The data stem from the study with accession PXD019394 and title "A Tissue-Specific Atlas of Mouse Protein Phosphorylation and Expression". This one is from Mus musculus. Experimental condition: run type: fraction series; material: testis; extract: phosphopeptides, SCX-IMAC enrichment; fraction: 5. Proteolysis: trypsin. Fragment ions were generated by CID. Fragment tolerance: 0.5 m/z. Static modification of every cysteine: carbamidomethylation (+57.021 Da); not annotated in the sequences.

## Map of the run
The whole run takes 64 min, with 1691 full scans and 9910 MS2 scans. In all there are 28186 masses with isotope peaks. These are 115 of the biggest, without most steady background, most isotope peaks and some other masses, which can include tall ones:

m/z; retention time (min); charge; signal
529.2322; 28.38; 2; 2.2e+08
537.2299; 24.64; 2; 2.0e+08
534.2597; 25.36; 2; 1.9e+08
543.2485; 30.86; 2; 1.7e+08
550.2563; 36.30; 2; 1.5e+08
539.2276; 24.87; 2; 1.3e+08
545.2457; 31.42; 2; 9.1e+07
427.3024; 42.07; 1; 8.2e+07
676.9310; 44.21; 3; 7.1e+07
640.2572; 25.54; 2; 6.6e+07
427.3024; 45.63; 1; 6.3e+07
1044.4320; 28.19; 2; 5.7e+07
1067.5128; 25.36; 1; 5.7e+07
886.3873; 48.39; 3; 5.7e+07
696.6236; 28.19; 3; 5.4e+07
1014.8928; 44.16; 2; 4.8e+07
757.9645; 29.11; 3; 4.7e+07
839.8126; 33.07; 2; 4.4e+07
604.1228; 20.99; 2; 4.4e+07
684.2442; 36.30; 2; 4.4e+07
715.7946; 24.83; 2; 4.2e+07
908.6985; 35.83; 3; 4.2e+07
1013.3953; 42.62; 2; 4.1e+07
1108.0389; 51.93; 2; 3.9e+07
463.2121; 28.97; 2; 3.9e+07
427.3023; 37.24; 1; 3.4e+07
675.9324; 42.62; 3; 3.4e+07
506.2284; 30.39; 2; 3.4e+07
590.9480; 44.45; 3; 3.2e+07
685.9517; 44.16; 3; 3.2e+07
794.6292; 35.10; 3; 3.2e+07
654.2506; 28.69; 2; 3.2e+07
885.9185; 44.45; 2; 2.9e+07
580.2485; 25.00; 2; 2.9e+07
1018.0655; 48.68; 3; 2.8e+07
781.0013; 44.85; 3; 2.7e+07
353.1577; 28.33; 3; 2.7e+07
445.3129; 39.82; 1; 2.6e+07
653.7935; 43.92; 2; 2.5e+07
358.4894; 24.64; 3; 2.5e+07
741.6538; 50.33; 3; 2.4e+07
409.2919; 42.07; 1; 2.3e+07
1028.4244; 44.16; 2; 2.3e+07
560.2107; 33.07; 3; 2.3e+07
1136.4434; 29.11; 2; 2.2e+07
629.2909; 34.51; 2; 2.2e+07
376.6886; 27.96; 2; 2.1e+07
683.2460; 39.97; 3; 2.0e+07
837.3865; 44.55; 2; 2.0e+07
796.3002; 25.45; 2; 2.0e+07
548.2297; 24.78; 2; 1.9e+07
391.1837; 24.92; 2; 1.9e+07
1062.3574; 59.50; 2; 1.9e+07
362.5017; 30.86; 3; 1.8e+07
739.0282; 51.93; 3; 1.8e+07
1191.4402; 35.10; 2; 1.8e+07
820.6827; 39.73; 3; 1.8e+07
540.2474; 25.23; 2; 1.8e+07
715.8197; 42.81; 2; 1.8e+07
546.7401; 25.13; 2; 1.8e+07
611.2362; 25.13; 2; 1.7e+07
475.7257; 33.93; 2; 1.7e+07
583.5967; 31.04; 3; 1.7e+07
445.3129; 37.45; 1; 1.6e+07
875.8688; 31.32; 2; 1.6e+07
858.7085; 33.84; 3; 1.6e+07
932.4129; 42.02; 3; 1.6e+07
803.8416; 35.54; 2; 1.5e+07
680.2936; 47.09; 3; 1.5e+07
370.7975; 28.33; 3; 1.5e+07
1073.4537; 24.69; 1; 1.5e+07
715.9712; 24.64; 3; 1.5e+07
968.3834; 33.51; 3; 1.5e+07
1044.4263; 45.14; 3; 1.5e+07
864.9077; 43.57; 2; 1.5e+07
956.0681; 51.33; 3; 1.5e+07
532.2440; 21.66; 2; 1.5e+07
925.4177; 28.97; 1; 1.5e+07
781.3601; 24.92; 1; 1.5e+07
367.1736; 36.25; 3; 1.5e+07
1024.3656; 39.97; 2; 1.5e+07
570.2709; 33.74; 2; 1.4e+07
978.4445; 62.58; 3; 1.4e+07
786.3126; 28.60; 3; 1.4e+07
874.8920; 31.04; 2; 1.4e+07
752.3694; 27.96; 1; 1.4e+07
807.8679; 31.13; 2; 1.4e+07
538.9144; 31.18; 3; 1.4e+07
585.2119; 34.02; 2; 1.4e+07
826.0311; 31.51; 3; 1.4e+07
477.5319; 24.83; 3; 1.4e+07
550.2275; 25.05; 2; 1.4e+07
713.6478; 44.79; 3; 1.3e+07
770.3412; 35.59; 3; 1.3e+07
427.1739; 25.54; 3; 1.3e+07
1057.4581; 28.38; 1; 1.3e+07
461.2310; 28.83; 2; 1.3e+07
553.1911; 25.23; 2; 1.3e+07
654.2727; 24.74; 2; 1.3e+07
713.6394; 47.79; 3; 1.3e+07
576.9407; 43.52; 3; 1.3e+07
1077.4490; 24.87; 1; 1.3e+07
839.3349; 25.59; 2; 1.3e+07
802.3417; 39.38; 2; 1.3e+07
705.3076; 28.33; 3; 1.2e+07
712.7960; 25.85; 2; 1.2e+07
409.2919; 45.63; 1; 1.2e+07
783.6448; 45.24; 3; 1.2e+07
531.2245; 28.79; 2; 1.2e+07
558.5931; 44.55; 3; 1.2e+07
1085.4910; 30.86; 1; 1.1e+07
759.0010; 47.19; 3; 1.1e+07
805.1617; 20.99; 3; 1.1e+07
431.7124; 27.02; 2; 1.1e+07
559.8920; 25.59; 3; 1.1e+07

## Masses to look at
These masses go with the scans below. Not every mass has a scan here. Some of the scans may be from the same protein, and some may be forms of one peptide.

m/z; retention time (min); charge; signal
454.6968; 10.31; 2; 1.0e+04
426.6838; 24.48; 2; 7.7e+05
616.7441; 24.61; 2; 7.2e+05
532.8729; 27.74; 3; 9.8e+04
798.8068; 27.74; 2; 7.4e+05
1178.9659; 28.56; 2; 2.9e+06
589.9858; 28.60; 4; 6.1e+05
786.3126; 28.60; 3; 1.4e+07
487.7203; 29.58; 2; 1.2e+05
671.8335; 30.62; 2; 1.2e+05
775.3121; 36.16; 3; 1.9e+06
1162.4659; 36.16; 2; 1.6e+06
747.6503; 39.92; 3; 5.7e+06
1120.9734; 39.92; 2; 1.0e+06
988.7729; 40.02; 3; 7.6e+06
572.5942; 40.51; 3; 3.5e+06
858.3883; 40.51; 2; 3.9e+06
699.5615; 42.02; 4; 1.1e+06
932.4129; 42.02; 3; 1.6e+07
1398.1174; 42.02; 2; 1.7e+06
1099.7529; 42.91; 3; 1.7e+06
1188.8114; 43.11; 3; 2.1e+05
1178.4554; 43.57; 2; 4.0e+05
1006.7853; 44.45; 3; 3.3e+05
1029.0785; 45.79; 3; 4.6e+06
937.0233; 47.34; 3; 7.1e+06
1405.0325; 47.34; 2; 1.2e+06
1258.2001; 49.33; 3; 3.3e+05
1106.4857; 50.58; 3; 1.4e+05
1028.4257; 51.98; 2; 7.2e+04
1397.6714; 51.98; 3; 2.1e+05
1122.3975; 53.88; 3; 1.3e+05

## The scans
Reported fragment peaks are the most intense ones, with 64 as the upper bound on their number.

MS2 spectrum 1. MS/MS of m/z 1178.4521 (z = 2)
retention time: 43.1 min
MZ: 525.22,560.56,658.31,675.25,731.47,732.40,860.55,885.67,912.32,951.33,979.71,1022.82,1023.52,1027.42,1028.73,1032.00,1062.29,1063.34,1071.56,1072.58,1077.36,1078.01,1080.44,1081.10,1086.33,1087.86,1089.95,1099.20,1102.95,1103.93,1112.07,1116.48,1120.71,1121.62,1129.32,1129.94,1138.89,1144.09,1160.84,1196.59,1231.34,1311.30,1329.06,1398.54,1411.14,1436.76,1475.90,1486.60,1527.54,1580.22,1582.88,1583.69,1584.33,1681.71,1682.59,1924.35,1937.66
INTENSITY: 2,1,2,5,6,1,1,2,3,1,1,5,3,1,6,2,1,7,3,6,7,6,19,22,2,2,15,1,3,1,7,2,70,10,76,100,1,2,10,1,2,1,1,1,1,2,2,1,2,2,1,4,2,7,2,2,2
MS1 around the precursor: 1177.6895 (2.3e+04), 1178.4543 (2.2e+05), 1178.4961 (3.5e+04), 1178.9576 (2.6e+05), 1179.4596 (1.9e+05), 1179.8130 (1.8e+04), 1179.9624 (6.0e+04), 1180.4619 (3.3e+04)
Assignment: DSGNWDTSGS[+79.9663]ELS[+79.9663]EGELEKR, probability 75%; DSGNWDTS[+79.9663]GSELS[+79.9663]EGELEKR, probability 15%
From: Pre-mRNA-processing factor 40 homolog A (Prpf40a, Q9R1C7)
Fragment assignments, taking the likeliest candidate: {"731.47": "y6", "1681.71": "y14", "1077.36": "y18++", "1120.71": "y19++", "675.25": "b6", "1583.69": "y14-H3PO4", "1028.73": "y18-H3PO4++", "1112.07": "y19-H2O++", "658.31": "b6-NH3", "1398.54": "b13-H3PO4", "1527.54": "b14-H3PO4", "1129.94": "p-H3PO4++", "732.40": "y6 isotope"}

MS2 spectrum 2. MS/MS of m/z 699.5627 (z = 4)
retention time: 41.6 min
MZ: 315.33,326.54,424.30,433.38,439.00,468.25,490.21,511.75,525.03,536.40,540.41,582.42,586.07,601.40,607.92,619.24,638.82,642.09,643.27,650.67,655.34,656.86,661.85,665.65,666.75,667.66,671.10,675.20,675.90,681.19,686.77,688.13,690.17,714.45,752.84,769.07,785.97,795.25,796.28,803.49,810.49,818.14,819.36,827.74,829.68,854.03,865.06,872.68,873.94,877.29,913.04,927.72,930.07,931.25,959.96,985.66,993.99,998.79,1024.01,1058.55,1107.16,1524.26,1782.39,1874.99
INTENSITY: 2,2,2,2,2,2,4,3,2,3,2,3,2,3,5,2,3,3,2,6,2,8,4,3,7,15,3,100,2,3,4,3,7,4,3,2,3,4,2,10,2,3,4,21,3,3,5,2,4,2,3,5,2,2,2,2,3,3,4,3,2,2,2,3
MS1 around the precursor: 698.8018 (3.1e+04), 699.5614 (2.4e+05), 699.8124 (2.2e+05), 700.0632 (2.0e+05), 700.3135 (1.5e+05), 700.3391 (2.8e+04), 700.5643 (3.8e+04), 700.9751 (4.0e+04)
Assignment: KPPAPPS[+79.9663]PVQS[+79.9663]QSPSTNWS[+79.9663]PAVPAK, probability 40%; KPPAPPS[+79.9663]PVQSQS[+79.9663]PSTNWS[+79.9663]PAVPAK, probability 20%; KPPAPPSPVQS[+79.9663]QS[+79.9663]PSTNWS[+79.9663]PAVPAK, probability 5%; anything else, probability 35%
From: Serine/arginine repetitive matrix protein 1 (Srrm1, Q52KI8), if the peptide is right
Fragment assignments, taking the likeliest candidate: {"582.42": "y6", "667.66": "y12++", "540.41": "b10++", "688.13": "b12++", "931.25": "b17++", "1024.01": "b18++", "638.82": "b12-H3PO4++", "865.06": "b16-H2O++", "1058.55": "b19-H3PO4++", "1107.16": "b20-H3PO4++", "827.74": "b23-H3PO4+++ or b22+++", "675.20": "p-H3PO4++++"}

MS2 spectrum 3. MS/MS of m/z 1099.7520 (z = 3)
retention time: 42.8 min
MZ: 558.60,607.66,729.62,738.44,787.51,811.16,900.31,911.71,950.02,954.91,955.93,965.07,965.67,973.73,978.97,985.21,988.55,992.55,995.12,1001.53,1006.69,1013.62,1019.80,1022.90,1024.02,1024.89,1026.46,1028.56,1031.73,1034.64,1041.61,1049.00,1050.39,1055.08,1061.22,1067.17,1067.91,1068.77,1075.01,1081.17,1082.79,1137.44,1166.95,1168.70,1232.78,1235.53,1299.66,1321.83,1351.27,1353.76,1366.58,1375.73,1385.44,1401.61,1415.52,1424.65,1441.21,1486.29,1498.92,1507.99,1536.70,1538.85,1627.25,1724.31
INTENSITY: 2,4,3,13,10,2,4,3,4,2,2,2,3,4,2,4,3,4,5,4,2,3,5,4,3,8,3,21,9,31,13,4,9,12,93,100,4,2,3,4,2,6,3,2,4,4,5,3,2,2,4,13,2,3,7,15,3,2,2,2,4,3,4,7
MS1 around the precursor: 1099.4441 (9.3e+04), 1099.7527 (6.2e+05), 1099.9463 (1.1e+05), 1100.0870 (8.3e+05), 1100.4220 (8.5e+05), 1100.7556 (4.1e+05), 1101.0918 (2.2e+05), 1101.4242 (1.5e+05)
Assignment: GPAGS[+79.9663]PCEEGDDVEEDGTSDLRDEASS[+79.9663]VTR, probability 35%; GPAGS[+79.9663]PCEEGDDVEEDGTSDLRDEAS[+79.9663]SVTR, probability 30%; GPAGS[+79.9663]PCEEGDDVEEDGTSDLRDEASSVT[+79.9663]R, probability 20%; anything else, probability 15%
From: Zinc finger CCCH domain-containing protein 18 (Zc3h18, Q0P678)
Fragment assignments, taking the likeliest candidate: {"1415.52": "y12", "787.51": "y14++", "1166.95": "y21++", "1424.65": "y25++", "1507.99": "y26++", "1536.70": "y27++", "1024.89": "y27+++", "1137.44": "b11", "1351.27": "b13", "1299.66": "b24++", "1031.73": "y19-H3PO4++", "1050.39": "b21-H3PO4++", "738.44": "y14-H3PO4++ or b8-H3PO4", "1375.73": "y25-H3PO4++ or y24++", "1067.17": "p-H3PO4+++"}

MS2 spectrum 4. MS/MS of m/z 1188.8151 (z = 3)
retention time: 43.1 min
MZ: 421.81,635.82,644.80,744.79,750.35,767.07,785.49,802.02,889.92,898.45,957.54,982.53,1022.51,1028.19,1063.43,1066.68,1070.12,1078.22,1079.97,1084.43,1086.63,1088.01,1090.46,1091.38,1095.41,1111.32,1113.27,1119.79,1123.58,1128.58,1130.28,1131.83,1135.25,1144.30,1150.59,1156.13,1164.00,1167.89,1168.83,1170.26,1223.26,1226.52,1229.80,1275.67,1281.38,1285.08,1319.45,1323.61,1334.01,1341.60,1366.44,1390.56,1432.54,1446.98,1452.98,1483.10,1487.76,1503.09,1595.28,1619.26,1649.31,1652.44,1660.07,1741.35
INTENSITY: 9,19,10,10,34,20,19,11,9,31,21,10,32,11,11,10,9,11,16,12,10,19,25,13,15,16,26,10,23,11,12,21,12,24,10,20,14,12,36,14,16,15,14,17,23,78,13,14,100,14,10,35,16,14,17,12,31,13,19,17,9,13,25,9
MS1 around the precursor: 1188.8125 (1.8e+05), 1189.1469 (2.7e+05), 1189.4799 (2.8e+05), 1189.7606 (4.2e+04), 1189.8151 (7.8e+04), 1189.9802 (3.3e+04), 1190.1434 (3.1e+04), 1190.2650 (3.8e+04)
Assignment: DLQGEEIISQDPSS[+79.9663]S[+79.9663]ESNAEDSEDGVTSHVSR, probability 25%; DLQGEEIISQDPSSS[+79.9663]ES[+79.9663]NAEDSEDGVTSHVSR, probability 20%; DLQGEEIISQDPSS[+79.9663]SES[+79.9663]NAEDSEDGVTSHVSR, probability 15%; DLQGEEIISQDPS[+79.9663]SS[+79.9663]ESNAEDSEDGVTSHVSR, probability 10%; anything else, probability 30%
From: Fanconi anemia group D2 protein homolog (Fancd2, Q80V62), if the peptide is right
Fragment assignments, taking the likeliest candidate: {"421.81": "y8++", "957.54": "y9", "1086.63": "y10", "644.80": "y12++", "802.02": "y15++", "1168.83": "y21++", "1226.52": "y22++", "1334.01": "y24++", "1446.98": "y26++", "898.45": "b8", "1652.44": "b30++", "1028.19": "y19-H3PO4++", "1285.08": "y24-H3PO4++", "785.49": "y7 or b7", "1341.60": "b25-H3PO4++ or y25-H3PO4++", "1390.56": "y25++ or b25++"}

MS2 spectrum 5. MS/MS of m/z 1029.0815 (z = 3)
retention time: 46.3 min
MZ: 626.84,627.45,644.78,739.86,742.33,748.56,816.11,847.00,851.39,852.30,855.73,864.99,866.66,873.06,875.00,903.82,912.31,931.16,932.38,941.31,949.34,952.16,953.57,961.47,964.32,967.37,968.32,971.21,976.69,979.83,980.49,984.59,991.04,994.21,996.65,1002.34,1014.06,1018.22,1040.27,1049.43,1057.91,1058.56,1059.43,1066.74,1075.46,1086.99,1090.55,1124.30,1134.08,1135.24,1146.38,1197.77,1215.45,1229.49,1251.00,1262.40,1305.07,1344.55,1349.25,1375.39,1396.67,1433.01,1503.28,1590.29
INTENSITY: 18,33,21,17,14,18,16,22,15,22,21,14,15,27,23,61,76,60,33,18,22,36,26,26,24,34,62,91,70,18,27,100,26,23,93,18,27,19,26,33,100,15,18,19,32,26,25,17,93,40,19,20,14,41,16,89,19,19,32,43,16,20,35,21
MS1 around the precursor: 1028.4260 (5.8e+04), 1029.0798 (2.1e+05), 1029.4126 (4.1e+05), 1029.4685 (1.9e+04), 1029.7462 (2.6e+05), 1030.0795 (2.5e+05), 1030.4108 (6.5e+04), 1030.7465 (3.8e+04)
Assignment: KADNPTPQTPGTSSLSQLGAYGDS[+79.9663]EDS[+79.9663]DS, probability 60%; KADNPTPQTPGTSSLSQLGAYGDS[+79.9663]EDSDS[+79.9663], probability 20%; KADNPTPQTPGTSSLSQLGAYGDSEDS[+79.9663]DS[+79.9663], probability 5%
From: Splicing factor YJU2 (Yju2, Q9D6J3)
Fragment assignments, taking the likeliest candidate: {"971.21": "y8", "1134.08": "y9", "1262.40": "y11", "1375.39": "y12", "1503.28": "y13", "1590.29": "y14", "627.45": "b6", "852.30": "b8", "953.57": "b9", "748.56": "b15++", "912.31": "b18++", "941.31": "b19++", "976.69": "b20++", "1057.91": "b21++", "1086.99": "b22++", "1433.01": "b27++", "816.11": "y7-H3PO4", "1090.55": "b11-NH3", "996.65": "p-H3PO4+++", "1135.24": "y9 isotope"}

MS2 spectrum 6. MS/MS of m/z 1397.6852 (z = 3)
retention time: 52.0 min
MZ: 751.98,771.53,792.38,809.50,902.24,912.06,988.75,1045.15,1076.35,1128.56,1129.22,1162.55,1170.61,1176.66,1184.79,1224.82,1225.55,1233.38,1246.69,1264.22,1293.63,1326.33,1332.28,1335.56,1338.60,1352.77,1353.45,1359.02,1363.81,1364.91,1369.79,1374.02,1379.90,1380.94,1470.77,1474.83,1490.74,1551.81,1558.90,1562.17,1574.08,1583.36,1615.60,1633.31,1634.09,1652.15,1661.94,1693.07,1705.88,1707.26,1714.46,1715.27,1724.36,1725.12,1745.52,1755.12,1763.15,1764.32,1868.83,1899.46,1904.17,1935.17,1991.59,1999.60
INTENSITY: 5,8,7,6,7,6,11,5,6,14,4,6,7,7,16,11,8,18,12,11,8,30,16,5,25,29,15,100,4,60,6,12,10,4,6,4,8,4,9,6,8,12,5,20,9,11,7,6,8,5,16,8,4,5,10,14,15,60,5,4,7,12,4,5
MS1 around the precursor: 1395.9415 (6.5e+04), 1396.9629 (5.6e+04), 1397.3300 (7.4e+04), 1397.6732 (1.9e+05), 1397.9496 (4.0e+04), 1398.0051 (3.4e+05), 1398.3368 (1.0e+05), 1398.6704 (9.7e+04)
Assignment: TVSS[+79.9663]PIPYTPSPSSSRPIS[+79.9663]PGLSYASHTVGFTPPTSLTR with an M+1 precursor, probability 35%; T[+79.9663]VSSPIPYTPSPSSSRPIS[+79.9663]PGLSYASHTVGFTPPTSLTR with an M+1 precursor, probability 15%; TVS[+79.9663]SPIPYTPSPSSSRPISPGLSYASHTVGFT[+79.9663]PPTSLTR with an M+1 precursor, probability 15%; TVS[+79.9663]SPIPYTPSPSSSRPIS[+79.9663]PGLSYASHTVGFTPPTSLTR with an M+1 precursor, probability 10%; anything else, probability 25%
From: Coiled-coil domain-containing protein 6 (Ccdc6, D3YZP9), if the peptide is right
Fragment assignments, taking the likeliest candidate: {"771.53": "y7", "1045.15": "y20++", "1490.74": "y28++", "1633.31": "y31++", "1763.15": "y33++", "1363.81": "y38+++", "1224.82": "y23-H2O++", "1705.88": "y32-H2O++", "1714.46": "y33-H3PO4++", "1470.77": "b15-H3PO4", "1999.60": "b38-H2O++", "1128.56": "y21++ or b21++", "1935.17": "y18 or b18", "1364.91": "p-H3PO4+++"}

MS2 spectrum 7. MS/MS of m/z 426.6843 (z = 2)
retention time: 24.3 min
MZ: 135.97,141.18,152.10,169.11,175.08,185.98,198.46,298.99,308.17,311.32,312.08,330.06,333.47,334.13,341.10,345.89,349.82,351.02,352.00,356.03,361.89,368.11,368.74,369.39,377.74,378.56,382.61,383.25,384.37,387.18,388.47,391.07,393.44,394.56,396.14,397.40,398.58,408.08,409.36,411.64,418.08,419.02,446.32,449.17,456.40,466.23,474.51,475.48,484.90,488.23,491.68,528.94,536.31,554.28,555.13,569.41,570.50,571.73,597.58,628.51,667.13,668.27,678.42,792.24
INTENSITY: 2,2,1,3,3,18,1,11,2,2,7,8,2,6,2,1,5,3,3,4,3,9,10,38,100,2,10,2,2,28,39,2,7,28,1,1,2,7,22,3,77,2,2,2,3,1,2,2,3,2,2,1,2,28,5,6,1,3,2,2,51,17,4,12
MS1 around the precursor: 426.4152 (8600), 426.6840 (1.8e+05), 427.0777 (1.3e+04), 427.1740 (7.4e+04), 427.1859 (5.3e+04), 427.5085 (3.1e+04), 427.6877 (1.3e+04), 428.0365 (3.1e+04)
Assignment: ANLS[+79.9663]PDR, probability 75%; anything else, probability 25%
From: Zinc finger CCCH domain-containing protein 18 (Zc3h18, Q0P678), if the peptide is right
Fragment assignments: {"175.08": "y1", "387.18": "y3", "554.28": "y4", "667.13": "y5", "334.13": "y5++", "185.98": "b2", "298.99": "b3", "569.41": "y5-H3PO4", "169.11": "b2-NH3", "368.11": "b4-H3PO4", "377.74": "p-H3PO4++", "418.08": "p-H2O++", "555.13": "y4 isotope", "570.50": "y5-H3PO4 isotope", "668.27": "y5 isotope"}

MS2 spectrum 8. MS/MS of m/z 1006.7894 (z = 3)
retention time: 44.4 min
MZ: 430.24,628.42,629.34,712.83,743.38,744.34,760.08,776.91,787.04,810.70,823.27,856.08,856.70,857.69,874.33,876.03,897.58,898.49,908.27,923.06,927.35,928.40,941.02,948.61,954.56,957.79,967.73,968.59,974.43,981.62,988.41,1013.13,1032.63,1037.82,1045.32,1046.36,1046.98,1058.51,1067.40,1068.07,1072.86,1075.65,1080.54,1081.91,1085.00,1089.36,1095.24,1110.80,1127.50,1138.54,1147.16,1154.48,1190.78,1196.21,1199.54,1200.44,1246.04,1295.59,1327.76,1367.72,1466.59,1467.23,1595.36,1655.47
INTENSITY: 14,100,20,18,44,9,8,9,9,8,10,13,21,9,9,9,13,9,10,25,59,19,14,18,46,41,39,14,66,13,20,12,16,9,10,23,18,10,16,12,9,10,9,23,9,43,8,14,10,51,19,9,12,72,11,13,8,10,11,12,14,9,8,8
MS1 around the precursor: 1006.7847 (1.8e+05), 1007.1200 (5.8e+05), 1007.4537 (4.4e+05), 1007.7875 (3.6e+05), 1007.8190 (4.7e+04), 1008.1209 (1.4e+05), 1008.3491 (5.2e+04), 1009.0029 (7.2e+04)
Assignment: AVEGPS[+79.9663]PS[+79.9663]PEPEEKPAESLAIDPTPGTR, probability 99%
From: Ras-responsive element-binding protein 1 (Rreb1, Q3UH06)
Fragment assignments: {"430.24": "y4", "628.42": "y6", "743.38": "y7", "856.70": "y8", "927.35": "y9", "1127.50": "y11", "1327.76": "y13", "712.83": "y14++", "776.91": "y15++", "954.56": "y18++", "1199.54": "y22++", "1466.59": "b13", "1046.36": "b19++", "1081.91": "b20++", "1138.54": "b21++", "1196.21": "b22++", "941.02": "b18-H3PO4++", "1089.36": "b21-H3PO4++", "1147.16": "b22-H3PO4++", "1246.04": "b24-H3PO4++", "974.43": "p-H3PO4+++", "629.34": "y6 isotope", "744.34": "y7 isotope", "857.69": "y8 isotope", "928.40": "y9 isotope"}

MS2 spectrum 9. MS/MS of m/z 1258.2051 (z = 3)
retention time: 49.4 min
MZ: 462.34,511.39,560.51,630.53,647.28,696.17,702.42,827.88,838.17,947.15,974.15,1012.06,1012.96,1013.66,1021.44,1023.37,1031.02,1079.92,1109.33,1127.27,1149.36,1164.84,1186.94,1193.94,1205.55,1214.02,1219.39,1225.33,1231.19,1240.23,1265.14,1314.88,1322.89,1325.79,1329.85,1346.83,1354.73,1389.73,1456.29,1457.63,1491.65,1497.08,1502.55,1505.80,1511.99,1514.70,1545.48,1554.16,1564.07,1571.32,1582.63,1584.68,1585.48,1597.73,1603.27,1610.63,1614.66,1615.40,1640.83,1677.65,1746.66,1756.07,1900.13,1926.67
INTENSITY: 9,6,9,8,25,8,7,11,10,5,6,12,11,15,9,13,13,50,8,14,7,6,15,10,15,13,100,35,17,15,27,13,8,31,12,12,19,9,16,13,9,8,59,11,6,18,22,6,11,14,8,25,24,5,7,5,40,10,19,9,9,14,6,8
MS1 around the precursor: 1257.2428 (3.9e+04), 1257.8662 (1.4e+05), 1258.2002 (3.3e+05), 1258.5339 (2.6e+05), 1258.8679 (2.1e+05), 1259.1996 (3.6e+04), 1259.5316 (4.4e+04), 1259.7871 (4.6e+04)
Assignment: SSSDRNPPLS[+79.9663]PQSSIDS[+79.9663]ELSASELDEDSIGSNYK with an M+1 precursor, probability 25%; SSSDRNPPLS[+79.9663]PQSS[+79.9663]IDSELSASELDEDSIGSNYK with an M+1 precursor, probability 20%; SSSDRNPPLS[+79.9663]PQS[+79.9663]SIDSELSASELDEDSIGSNYK with an M+1 precursor, probability 20%; anything else, probability 35%
From: SLAIN motif-containing protein 2 (Slain2, Q8CI08), if the peptide is right
Fragment assignments, taking the likeliest candidate: {"1127.27": "y10", "1240.23": "y11", "1456.29": "y13", "1614.66": "y15", "1325.79": "y24++", "1514.70": "y27++", "1756.07": "y31++", "647.28": "b6", "1079.92": "b19++", "1322.89": "b24++", "1502.55": "b27++", "1571.32": "y29-H3PO4++", "1746.66": "y31-H2O++", "560.51": "b11-H3PO4++", "1615.40": "b15-H2O", "974.15": "b18-H3PO4++", "1013.66": "b18-H2O++", "1149.36": "b21-H2O++", "1497.08": "b28-H3PO4++", "1582.63": "b30-H3PO4++", "1012.06": "y9 or y18++", "1023.37": "b10-H3PO4 or b18++", "1225.33": "p-H3PO4+++"}

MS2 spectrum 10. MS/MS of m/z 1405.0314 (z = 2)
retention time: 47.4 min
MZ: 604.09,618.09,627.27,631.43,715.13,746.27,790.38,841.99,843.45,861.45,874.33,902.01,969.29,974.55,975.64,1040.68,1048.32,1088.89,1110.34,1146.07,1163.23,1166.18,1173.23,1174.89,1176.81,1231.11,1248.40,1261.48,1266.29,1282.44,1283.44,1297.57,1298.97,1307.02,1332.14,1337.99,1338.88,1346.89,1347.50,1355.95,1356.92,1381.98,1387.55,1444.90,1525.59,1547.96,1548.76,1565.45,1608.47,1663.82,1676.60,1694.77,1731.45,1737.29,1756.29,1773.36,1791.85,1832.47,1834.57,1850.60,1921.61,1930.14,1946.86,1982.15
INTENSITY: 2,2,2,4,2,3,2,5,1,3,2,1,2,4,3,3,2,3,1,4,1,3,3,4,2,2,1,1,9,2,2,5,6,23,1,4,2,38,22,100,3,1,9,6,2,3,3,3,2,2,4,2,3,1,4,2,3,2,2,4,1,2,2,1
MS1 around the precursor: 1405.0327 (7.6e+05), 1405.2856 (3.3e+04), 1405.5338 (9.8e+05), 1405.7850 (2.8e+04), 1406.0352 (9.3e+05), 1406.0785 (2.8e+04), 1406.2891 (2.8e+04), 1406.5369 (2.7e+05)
Assignment: NTFTAWS[+79.9663]EEDS[+79.9663]DYEIDDRDVNK, probability 90%; NTFT[+79.9663]AWSEEDS[+79.9663]DYEIDDRDVNK, probability 10%
From: La-related protein 1 (Larp1, Q6ZQ58)
Fragment assignments, taking the likeliest candidate: {"631.43": "y5", "746.27": "y6", "861.45": "y7", "974.55": "y8", "1548.76": "y12", "1297.57": "y20++", "1694.77": "y14-H3PO4", "1088.89": "y17-H3PO4++", "1298.97": "y21-H3PO4++", "790.38": "b7-H3PO4", "1048.32": "b9-H3PO4", "1608.47": "b13-H3PO4", "1850.60": "b15-H3PO4", "1266.29": "y10 or b20-H2O++", "1355.95": "p-H3PO4++", "975.64": "y8 isotope"}

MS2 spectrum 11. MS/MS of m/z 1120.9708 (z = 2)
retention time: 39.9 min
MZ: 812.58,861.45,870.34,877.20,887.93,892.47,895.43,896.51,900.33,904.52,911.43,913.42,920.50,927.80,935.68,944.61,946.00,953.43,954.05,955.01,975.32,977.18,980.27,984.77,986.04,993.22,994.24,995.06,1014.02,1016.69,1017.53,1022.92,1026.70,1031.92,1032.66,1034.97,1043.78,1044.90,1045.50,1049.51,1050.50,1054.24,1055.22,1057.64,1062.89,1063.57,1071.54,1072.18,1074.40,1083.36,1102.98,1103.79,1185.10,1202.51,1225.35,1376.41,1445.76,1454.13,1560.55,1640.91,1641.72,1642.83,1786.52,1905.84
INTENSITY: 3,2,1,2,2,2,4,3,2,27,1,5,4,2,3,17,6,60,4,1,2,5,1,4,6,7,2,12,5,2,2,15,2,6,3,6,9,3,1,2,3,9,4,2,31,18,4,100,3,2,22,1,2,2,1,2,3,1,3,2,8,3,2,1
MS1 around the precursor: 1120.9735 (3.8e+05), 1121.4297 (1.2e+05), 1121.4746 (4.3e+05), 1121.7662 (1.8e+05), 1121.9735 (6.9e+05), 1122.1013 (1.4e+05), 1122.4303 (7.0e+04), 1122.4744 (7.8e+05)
Assignment: GPT[+79.9663]PS[+79.9663]PVNEQSSAFVHSSPR, probability 85%; GPT[+79.9663]PSPVNEQSSAFVHSS[+79.9663]PR, probability 5%
From: Junctional cadherin 5-associated protein (Jcad, Q5DTX6)
Fragment assignments, taking the likeliest candidate: {"900.33": "y8", "1074.40": "y10", "1445.76": "y13", "953.43": "y17++", "904.52": "y17-H3PO4++", "944.61": "y17-H2O++", "995.06": "y18-H3PO4++", "1560.55": "b15-H3PO4", "1043.78": "y19-H3PO4++ or y18++", "1072.18": "p-H3PO4++"}

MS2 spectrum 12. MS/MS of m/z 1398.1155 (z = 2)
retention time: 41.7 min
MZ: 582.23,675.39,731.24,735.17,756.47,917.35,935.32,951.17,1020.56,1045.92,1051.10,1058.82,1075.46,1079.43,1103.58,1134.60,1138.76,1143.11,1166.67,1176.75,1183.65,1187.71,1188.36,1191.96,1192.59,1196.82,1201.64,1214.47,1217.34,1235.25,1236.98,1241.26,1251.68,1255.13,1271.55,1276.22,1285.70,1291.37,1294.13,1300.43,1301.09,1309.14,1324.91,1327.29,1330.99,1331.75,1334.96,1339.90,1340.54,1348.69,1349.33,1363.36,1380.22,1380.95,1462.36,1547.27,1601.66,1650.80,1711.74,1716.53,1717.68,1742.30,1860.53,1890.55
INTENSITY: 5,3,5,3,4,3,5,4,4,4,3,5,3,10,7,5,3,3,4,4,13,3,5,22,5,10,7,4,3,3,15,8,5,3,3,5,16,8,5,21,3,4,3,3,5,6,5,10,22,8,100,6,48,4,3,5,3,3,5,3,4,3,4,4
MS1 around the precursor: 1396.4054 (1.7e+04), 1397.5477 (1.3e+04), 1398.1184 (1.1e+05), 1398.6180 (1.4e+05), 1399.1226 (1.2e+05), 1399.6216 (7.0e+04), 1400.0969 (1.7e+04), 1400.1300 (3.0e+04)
Assignment: KPPAPPS[+79.9663]PVQSQS[+79.9663]PSTNWS[+79.9663]PAVPAK, probability 70%; anything else, probability 30%
From: Serine/arginine repetitive matrix protein 1 (Srrm1, Q52KI8), if the peptide is right
Fragment assignments: {"582.23": "y6", "935.32": "y8", "1716.53": "y15", "1201.64": "y21++", "1285.70": "y23++", "1079.43": "b10", "1860.53": "b17", "917.35": "y8-H2O", "1363.36": "b13-H3PO4", "1191.96": "b22-H3PO4++ or b21++", "1236.98": "y22++ or y23-H3PO4++", "1349.33": "p-H3PO4++"}

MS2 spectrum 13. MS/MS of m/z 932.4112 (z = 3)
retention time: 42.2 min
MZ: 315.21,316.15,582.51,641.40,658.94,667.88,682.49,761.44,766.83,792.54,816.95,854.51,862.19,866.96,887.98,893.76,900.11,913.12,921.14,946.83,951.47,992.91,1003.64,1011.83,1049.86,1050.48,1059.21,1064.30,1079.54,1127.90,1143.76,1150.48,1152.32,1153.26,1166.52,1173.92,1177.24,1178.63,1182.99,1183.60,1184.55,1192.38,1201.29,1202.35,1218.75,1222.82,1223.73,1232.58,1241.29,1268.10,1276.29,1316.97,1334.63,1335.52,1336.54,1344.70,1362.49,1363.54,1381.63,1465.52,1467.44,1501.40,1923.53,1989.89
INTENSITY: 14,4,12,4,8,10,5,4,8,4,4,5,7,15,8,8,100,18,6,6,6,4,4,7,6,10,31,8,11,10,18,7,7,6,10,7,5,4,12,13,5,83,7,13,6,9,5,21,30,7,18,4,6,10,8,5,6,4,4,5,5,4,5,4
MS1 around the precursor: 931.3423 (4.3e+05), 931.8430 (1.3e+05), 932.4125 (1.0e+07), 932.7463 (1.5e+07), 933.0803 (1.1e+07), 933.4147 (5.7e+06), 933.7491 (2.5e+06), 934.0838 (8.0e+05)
Assignment: KPPAPPS[+79.9663]PVQSQS[+79.9663]PSTNWS[+79.9663]PAVPAK, probability 65%; KPPAPPS[+79.9663]PVQS[+79.9663]QSPSTNWS[+79.9663]PAVPAK, probability 10%; KPPAPPSPVQS[+79.9663]QS[+79.9663]PSTNWS[+79.9663]PAVPAK, probability 10%; anything else, probability 15%
From: Serine/arginine repetitive matrix protein 1 (Srrm1, Q52KI8)
Fragment assignments, taking the likeliest candidate: {"315.21": "y3", "582.51": "y6", "1150.48": "y10", "1334.63": "y12", "667.88": "y12++", "1079.54": "b10", "1166.52": "b11", "1241.29": "b22++", "658.94": "y12-H2O++", "766.83": "y14-H3PO4++", "682.49": "b13-H3PO4++", "1192.38": "b22-H3PO4++", "1276.29": "b24-H3PO4++", "900.11": "p-H3PO4+++"}

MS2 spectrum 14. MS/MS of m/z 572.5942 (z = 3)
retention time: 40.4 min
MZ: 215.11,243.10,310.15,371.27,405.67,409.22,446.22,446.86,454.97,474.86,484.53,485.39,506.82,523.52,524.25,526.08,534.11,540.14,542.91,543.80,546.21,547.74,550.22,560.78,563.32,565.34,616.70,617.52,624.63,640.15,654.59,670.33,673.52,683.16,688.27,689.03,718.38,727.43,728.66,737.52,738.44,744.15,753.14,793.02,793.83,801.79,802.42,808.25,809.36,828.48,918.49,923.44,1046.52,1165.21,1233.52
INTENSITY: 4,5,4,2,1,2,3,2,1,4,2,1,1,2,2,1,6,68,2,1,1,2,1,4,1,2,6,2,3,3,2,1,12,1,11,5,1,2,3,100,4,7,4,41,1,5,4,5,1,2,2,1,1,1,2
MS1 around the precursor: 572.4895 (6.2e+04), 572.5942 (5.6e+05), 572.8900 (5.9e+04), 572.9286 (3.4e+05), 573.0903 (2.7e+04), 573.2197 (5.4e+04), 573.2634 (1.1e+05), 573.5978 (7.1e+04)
Assignment: IEKIGEGT[+79.9663]Y[+79.9663]GVVYK, probability 98%
From: Cyclin-dependent kinase 1 (Cdk1, P11440)
Fragment assignments: {"310.15": "y2", "409.22": "y3", "808.25": "y6", "616.70": "y10++", "673.52": "y11++", "737.52": "y12++", "801.79": "y13++", "243.10": "b2", "371.27": "b3", "484.53": "b4", "727.43": "b7", "474.86": "y8-H3PO4++", "624.63": "y11-H3PO4++", "688.27": "y12-H3PO4++", "753.14": "y13-H3PO4++", "793.02": "y13-H2O++", "215.11": "a2", "540.14": "p-H3PO4+++", "809.36": "y6 isotope"}

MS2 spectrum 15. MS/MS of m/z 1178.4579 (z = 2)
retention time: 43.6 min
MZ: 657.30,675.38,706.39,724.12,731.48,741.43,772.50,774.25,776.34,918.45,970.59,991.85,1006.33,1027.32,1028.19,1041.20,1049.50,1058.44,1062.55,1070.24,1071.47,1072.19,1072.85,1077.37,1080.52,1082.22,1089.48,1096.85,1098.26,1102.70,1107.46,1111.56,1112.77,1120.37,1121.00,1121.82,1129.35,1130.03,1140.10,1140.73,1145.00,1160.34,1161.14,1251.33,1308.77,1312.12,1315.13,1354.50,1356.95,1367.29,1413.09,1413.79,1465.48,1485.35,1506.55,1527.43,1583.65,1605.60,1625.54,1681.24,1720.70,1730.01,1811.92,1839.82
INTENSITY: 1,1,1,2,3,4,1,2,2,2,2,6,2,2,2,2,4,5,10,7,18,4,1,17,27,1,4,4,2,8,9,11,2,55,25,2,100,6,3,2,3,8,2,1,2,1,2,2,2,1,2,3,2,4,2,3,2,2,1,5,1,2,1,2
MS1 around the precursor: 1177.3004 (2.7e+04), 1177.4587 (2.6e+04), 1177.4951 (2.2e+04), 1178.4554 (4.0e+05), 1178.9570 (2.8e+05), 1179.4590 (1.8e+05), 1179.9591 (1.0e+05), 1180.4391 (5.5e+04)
Assignment: DSGNWDTS[+79.9663]GSELS[+79.9663]EGELEKR, probability 70%; DSGNWDTSGS[+79.9663]ELS[+79.9663]EGELEKR, probability 20%; DSGNWDTS[+79.9663]GS[+79.9663]ELSEGELEKR, probability 5%
From: Pre-mRNA-processing factor 40 homolog A (Prpf40a, Q9R1C7)
Fragment assignments, taking the likeliest candidate: {"731.48": "y6", "1027.32": "y8", "1140.73": "y9", "1413.79": "y12", "991.85": "y16++", "1077.37": "y18++", "1121.00": "y19++", "776.34": "b7", "1625.54": "b14", "1583.65": "y14-H3PO4", "1072.19": "y19-H3PO4++", "1070.24": "b10-NH3", "1527.43": "b14-H3PO4", "1129.35": "p-H3PO4++"}

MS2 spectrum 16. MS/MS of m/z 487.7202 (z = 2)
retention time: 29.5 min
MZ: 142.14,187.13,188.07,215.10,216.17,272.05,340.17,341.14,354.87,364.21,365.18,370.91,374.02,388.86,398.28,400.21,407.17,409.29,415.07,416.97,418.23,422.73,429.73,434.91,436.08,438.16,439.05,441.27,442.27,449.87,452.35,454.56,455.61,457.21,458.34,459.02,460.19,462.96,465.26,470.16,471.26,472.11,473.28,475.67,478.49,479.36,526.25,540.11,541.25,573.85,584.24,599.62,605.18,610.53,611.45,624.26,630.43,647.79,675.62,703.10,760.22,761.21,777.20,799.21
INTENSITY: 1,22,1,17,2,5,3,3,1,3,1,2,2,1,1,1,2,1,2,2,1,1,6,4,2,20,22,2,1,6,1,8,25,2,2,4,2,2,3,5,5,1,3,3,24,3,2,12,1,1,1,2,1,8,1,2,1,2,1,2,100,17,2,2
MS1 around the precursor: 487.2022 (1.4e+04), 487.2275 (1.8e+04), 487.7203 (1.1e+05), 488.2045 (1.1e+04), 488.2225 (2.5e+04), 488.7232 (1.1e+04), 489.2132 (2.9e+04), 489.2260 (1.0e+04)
Assignment: TIGYTS[+79.9663]PR, probability 95%
From: Inactive histone-lysine N-methyltransferase 2E (Kmt2e, Q3UG20)
Fragment assignments: {"439.05": "y3", "540.11": "y4", "760.22": "y6", "215.10": "b2", "341.14": "y3-H3PO4", "187.13": "a2", "478.49": "p-H2O++", "541.25": "y4 isotope", "761.21": "y6 isotope"}

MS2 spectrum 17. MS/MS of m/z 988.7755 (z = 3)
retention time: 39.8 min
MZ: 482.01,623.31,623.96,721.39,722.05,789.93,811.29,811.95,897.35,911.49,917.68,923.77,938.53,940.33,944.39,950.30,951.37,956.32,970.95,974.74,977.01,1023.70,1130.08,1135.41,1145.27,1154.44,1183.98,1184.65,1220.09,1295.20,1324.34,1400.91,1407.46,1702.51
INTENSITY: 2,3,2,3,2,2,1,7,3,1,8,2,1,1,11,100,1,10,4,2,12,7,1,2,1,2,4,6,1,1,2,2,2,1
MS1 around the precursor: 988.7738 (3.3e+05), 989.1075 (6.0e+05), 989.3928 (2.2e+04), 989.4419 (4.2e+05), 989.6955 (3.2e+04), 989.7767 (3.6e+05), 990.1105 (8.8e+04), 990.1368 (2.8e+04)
Assignment: ETES[+79.9663]APGS[+79.9663]PRAVT[+79.9663]PVPTKTEEVSNLK, probability 50%; ET[+79.9663]ESAPGS[+79.9663]PRAVT[+79.9663]PVPTKTEEVSNLK, probability 30%; anything else, probability 20%
From: La-related protein 1 (Larp1, Q6ZQ58), if the peptide is right
Fragment assignments, taking the likeliest candidate: {"721.39": "y13++", "897.35": "y16++", "1183.98": "y21++", "950.30": "b17-H2O++", "956.32": "p-H3PO4+++"}

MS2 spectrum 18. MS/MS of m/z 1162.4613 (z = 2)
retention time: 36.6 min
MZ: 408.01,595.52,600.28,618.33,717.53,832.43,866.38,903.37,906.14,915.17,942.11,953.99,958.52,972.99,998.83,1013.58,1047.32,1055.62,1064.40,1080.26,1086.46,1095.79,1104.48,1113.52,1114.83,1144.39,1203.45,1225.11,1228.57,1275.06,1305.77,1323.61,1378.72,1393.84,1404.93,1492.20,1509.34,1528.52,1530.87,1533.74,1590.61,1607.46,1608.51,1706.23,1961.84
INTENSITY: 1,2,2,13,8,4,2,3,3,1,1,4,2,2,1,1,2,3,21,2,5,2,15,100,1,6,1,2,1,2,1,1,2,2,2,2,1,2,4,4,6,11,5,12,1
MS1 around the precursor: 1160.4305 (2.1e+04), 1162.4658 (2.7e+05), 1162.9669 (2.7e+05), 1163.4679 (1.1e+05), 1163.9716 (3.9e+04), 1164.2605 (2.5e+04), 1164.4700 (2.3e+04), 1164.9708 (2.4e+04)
Assignment: VLS[+79.9663]DS[+79.9663]EEEEKDADVPGTSTR, probability 99%
From: PH-interacting protein (Phip, Q8VDD9)
Fragment assignments: {"618.33": "y6", "717.53": "y7", "832.43": "y8", "903.37": "y9", "1533.74": "y14", "1607.46": "b13", "1706.23": "b14", "600.28": "y6-H2O", "866.38": "y16-H3PO4++", "1047.32": "y18-H2O++", "1064.40": "y19-H3PO4++", "1080.26": "b9-H3PO4", "1323.61": "b11-H3PO4", "1590.61": "b13-NH3", "1113.52": "p-H3PO4++"}

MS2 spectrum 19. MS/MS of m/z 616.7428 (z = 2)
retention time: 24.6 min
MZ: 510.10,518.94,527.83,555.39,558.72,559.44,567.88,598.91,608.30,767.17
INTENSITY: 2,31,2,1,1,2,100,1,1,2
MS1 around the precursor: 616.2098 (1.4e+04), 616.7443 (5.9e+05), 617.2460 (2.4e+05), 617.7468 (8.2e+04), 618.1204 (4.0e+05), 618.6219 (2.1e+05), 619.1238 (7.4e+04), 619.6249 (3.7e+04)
Assignment: ANLS[+79.9663]PDRGS[+79.9663]R, probability 60%; anything else, probability 40%
From: Zinc finger CCCH domain-containing protein 18 (Zc3h18, Q0P678), if the peptide is right
Fragment assignments: {"567.88": "p-H3PO4++"}

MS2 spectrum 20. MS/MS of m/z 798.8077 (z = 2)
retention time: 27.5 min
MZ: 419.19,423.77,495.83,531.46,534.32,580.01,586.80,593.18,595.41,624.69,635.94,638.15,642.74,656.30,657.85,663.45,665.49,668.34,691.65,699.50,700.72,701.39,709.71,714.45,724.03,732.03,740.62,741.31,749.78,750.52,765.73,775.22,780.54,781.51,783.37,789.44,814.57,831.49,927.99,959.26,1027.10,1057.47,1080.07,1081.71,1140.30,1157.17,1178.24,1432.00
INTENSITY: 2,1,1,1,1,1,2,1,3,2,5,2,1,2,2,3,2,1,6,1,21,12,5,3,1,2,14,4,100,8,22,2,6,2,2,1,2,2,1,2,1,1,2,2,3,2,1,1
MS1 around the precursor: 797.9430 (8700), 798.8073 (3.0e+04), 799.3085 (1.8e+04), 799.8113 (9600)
Assignment: VELS[+79.9663]ES[+79.9663]EEDKGSK, probability 99%
From: Serine/arginine repetitive matrix protein 1 (Srrm1, Q52KI8)
Fragment assignments: {"419.19": "y4", "663.45": "y6", "959.26": "y8", "635.94": "y11-H3PO4++", "700.72": "y12-H3PO4++", "1080.07": "b9-H3PO4", "740.62": "y12-H2O++ or y12-NH3++", "749.78": "p-H3PO4++"}

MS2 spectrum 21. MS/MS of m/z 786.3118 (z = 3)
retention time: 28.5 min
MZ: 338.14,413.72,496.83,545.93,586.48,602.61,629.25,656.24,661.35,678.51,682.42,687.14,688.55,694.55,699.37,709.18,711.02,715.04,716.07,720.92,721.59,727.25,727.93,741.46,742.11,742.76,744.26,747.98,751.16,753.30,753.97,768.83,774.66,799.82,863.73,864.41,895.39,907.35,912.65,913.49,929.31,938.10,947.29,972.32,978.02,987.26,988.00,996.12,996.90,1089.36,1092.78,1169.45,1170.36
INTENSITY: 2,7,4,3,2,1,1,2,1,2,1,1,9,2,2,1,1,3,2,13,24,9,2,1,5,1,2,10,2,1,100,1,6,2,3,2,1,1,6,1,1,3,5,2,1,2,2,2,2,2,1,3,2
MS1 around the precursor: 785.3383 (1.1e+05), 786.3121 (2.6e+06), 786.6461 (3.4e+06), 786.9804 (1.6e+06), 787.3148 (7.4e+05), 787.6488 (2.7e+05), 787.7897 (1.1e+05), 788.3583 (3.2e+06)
Assignment: GAS[+79.9663]AS[+79.9663]PQGRQS[+79.9663]PS[+79.9663]PSTRPIR, probability 85%; anything else, probability 15%
From: Serine/arginine repetitive matrix protein 1 (Srrm1, Q52KI8)
Fragment assignments: {"413.72": "y7++", "545.93": "y9++", "912.65": "y15++", "972.32": "b9", "496.83": "y9-H3PO4++", "947.29": "y16-H3PO4++", "742.11": "b7-NH3", "1169.45": "b11-H3PO4", "938.10": "b17-H3PO4++", "753.97": "p-H3PO4+++", "1170.36": "b11-H3PO4 isotope"}

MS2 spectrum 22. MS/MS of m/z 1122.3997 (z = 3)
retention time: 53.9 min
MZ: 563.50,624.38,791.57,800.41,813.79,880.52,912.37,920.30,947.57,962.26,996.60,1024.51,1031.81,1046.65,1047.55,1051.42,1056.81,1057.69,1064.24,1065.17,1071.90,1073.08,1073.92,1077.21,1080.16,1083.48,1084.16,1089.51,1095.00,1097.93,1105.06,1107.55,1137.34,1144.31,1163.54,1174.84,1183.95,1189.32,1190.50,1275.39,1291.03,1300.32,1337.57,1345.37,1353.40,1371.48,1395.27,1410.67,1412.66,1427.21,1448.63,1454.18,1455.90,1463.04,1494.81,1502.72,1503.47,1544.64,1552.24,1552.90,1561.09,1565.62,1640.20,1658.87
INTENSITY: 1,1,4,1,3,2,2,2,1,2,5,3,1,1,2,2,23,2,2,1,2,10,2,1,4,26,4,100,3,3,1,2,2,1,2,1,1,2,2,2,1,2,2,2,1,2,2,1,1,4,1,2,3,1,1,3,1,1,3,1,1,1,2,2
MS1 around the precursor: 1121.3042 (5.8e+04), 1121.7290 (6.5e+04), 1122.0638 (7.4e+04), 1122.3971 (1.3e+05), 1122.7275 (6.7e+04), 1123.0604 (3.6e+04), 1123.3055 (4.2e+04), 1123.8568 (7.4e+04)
Assignment: MEGMDDDAEDRMS[+79.9663]YLTAMGADY[+79.9663]LSCDSR, probability 25%; MEGMDDDAEDRMS[+79.9663]YLTAMGADYLS[+79.9663]CDSR, probability 25%; MEGMDDDAEDRMSYLT[+79.9663]AMGADY[+79.9663]LSCDSR, probability 10%; MEGMDDDAEDRMSYLT[+79.9663]AMGADYLS[+79.9663]CDSR, probability 10%; anything else, probability 30%
From: Tight junction protein 2 (Tjp2, Q9Z0U1), if the peptide is right
Fragment assignments, taking the likeliest candidate: {"791.57": "y19+++", "1080.16": "y18-H3PO4++", "1073.08": "y27-H2O+++ or y27-NH3+++", "1089.51": "p-H3PO4+++"}

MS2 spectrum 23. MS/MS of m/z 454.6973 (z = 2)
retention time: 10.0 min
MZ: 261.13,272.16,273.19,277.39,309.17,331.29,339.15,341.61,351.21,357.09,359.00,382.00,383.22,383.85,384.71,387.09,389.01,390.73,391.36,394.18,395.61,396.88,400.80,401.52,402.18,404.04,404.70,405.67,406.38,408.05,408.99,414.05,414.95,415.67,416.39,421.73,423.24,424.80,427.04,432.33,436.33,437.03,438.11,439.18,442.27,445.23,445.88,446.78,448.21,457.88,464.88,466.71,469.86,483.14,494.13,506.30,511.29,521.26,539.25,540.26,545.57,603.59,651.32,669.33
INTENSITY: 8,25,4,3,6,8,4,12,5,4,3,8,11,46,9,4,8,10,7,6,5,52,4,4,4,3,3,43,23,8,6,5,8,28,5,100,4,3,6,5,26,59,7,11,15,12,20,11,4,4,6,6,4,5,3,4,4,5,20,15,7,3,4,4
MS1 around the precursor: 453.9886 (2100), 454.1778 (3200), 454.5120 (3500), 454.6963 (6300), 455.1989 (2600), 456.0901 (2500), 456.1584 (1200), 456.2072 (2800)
Assignment: [-17.0265]-QKETS[+79.9663]PR, probability 55%; anything else, probability 45%
From: Serine/arginine repetitive matrix protein 1 (Srrm1, Q52KI8), if the peptide is right
Fragment assignments: {"272.16": "y2", "439.18": "y3", "669.33": "y5", "442.27": "y4-H3PO4", "351.21": "b3-H2O", "539.25": "b5-H3PO4", "405.67": "p-H3PO4++", "445.88": "p-H2O++"}

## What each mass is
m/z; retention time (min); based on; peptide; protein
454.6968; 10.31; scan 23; [-17.0265]-QKETS[+79.9663]PR (uncertain); Srrm1, if the peptide is right
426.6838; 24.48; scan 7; ANLS[+79.9663]PDR (uncertain); Zc3h18, if the peptide is right
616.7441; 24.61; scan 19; ANLS[+79.9663]PDRGS[+79.9663]R (uncertain); Zc3h18, if the peptide is right
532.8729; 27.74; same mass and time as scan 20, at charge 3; VELS[+79.9663]ES[+79.9663]EEDKGSK; Srrm1
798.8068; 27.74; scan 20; VELS[+79.9663]ES[+79.9663]EEDKGSK; Srrm1
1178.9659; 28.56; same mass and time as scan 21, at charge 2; GAS[+79.9663]AS[+79.9663]PQGRQS[+79.9663]PS[+79.9663]PSTRPIR; Srrm1
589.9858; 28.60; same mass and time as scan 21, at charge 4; GAS[+79.9663]AS[+79.9663]PQGRQS[+79.9663]PS[+79.9663]PSTRPIR; Srrm1
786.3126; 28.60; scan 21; GAS[+79.9663]AS[+79.9663]PQGRQS[+79.9663]PS[+79.9663]PSTRPIR; Srrm1
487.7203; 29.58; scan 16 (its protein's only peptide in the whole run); TIGYTS[+79.9663]PR; Kmt2e (rests on one peptide)
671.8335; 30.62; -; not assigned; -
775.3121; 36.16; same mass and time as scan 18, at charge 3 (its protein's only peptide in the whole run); VLS[+79.9663]DS[+79.9663]EEEEKDADVPGTSTR; Phip (rests on one peptide)
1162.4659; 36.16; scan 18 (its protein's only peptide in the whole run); VLS[+79.9663]DS[+79.9663]EEEEKDADVPGTSTR; Phip (rests on one peptide)
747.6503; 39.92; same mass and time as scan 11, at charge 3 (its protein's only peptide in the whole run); GPT[+79.9663]PS[+79.9663]PVNEQSSAFVHSSPR (site uncertain); Jcad (rests on one peptide)
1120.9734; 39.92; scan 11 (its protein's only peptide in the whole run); GPT[+79.9663]PS[+79.9663]PVNEQSSAFVHSSPR (site uncertain); Jcad (rests on one peptide)
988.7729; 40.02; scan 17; ETES[+79.9663]APGS[+79.9663]PRAVT[+79.9663]PVPTKTEEVSNLK (uncertain); Larp1, if the peptide is right
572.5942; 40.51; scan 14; IEKIGEGT[+79.9663]Y[+79.9663]GVVYK; Cdk1
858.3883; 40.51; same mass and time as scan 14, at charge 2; IEKIGEGT[+79.9663]Y[+79.9663]GVVYK; Cdk1
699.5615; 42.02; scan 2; KPPAPPS[+79.9663]PVQS[+79.9663]QSPSTNWS[+79.9663]PAVPAK (only a guess); Srrm1, if the peptide is right
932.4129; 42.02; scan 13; KPPAPPS[+79.9663]PVQSQS[+79.9663]PSTNWS[+79.9663]PAVPAK (site uncertain); Srrm1
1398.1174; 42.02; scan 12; KPPAPPS[+79.9663]PVQSQS[+79.9663]PSTNWS[+79.9663]PAVPAK (uncertain); Srrm1, if the peptide is right
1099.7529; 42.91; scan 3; GPAGS[+79.9663]PCEEGDDVEEDGTSDLRDEASS[+79.9663]VTR (site uncertain); Zc3h18
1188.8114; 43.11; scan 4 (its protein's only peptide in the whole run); DLQGEEIISQDPSS[+79.9663]S[+79.9663]ESNAEDSEDGVTSHVSR (only a guess); Fancd2, if the peptide is right (rests on one peptide)
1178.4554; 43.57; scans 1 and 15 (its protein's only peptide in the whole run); DSGNWDTSGS[+79.9663]ELS[+79.9663]EGELEKR (site uncertain); Prpf40a (rests on one peptide)
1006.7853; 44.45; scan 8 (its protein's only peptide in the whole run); AVEGPS[+79.9663]PS[+79.9663]PEPEEKPAESLAIDPTPGTR; Rreb1 (rests on one peptide)
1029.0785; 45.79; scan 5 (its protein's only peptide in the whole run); KADNPTPQTPGTSSLSQLGAYGDS[+79.9663]EDS[+79.9663]DS (site uncertain); Yju2 (rests on one peptide)
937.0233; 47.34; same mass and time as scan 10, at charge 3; NTFTAWS[+79.9663]EEDS[+79.9663]DYEIDDRDVNK (site uncertain); Larp1
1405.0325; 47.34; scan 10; NTFTAWS[+79.9663]EEDS[+79.9663]DYEIDDRDVNK (site uncertain); Larp1
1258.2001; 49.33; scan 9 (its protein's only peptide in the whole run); SSSDRNPPLS[+79.9663]PQSSIDS[+79.9663]ELSASELDEDSIGSNYK with an M+1 precursor (only a guess); Slain2, if the peptide is right (rests on one peptide)
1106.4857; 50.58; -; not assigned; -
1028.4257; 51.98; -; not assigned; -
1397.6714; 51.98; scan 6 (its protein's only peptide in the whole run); TVSS[+79.9663]PIPYTPSPSSSRPIS[+79.9663]PGLSYASHTVGFTPPTSLTR with an M+1 precursor (only a guess); Ccdc6, if the peptide is right (rests on one peptide)
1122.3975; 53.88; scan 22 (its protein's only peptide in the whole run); MEGMDDDAEDRMS[+79.9663]YLTAMGADY[+79.9663]LSCDSR (only a guess); Tjp2, if the peptide is right (rests on one peptide)

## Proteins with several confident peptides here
- Scans 13, 20 and 21: 3 peptides of Serine/arginine repetitive matrix protein 1 (Srrm1, Q52KI8). These scans cover residues 458-470, 721-740 and 804-828 of its 946 residues. Scans 2, 12 and 23 may belong here too.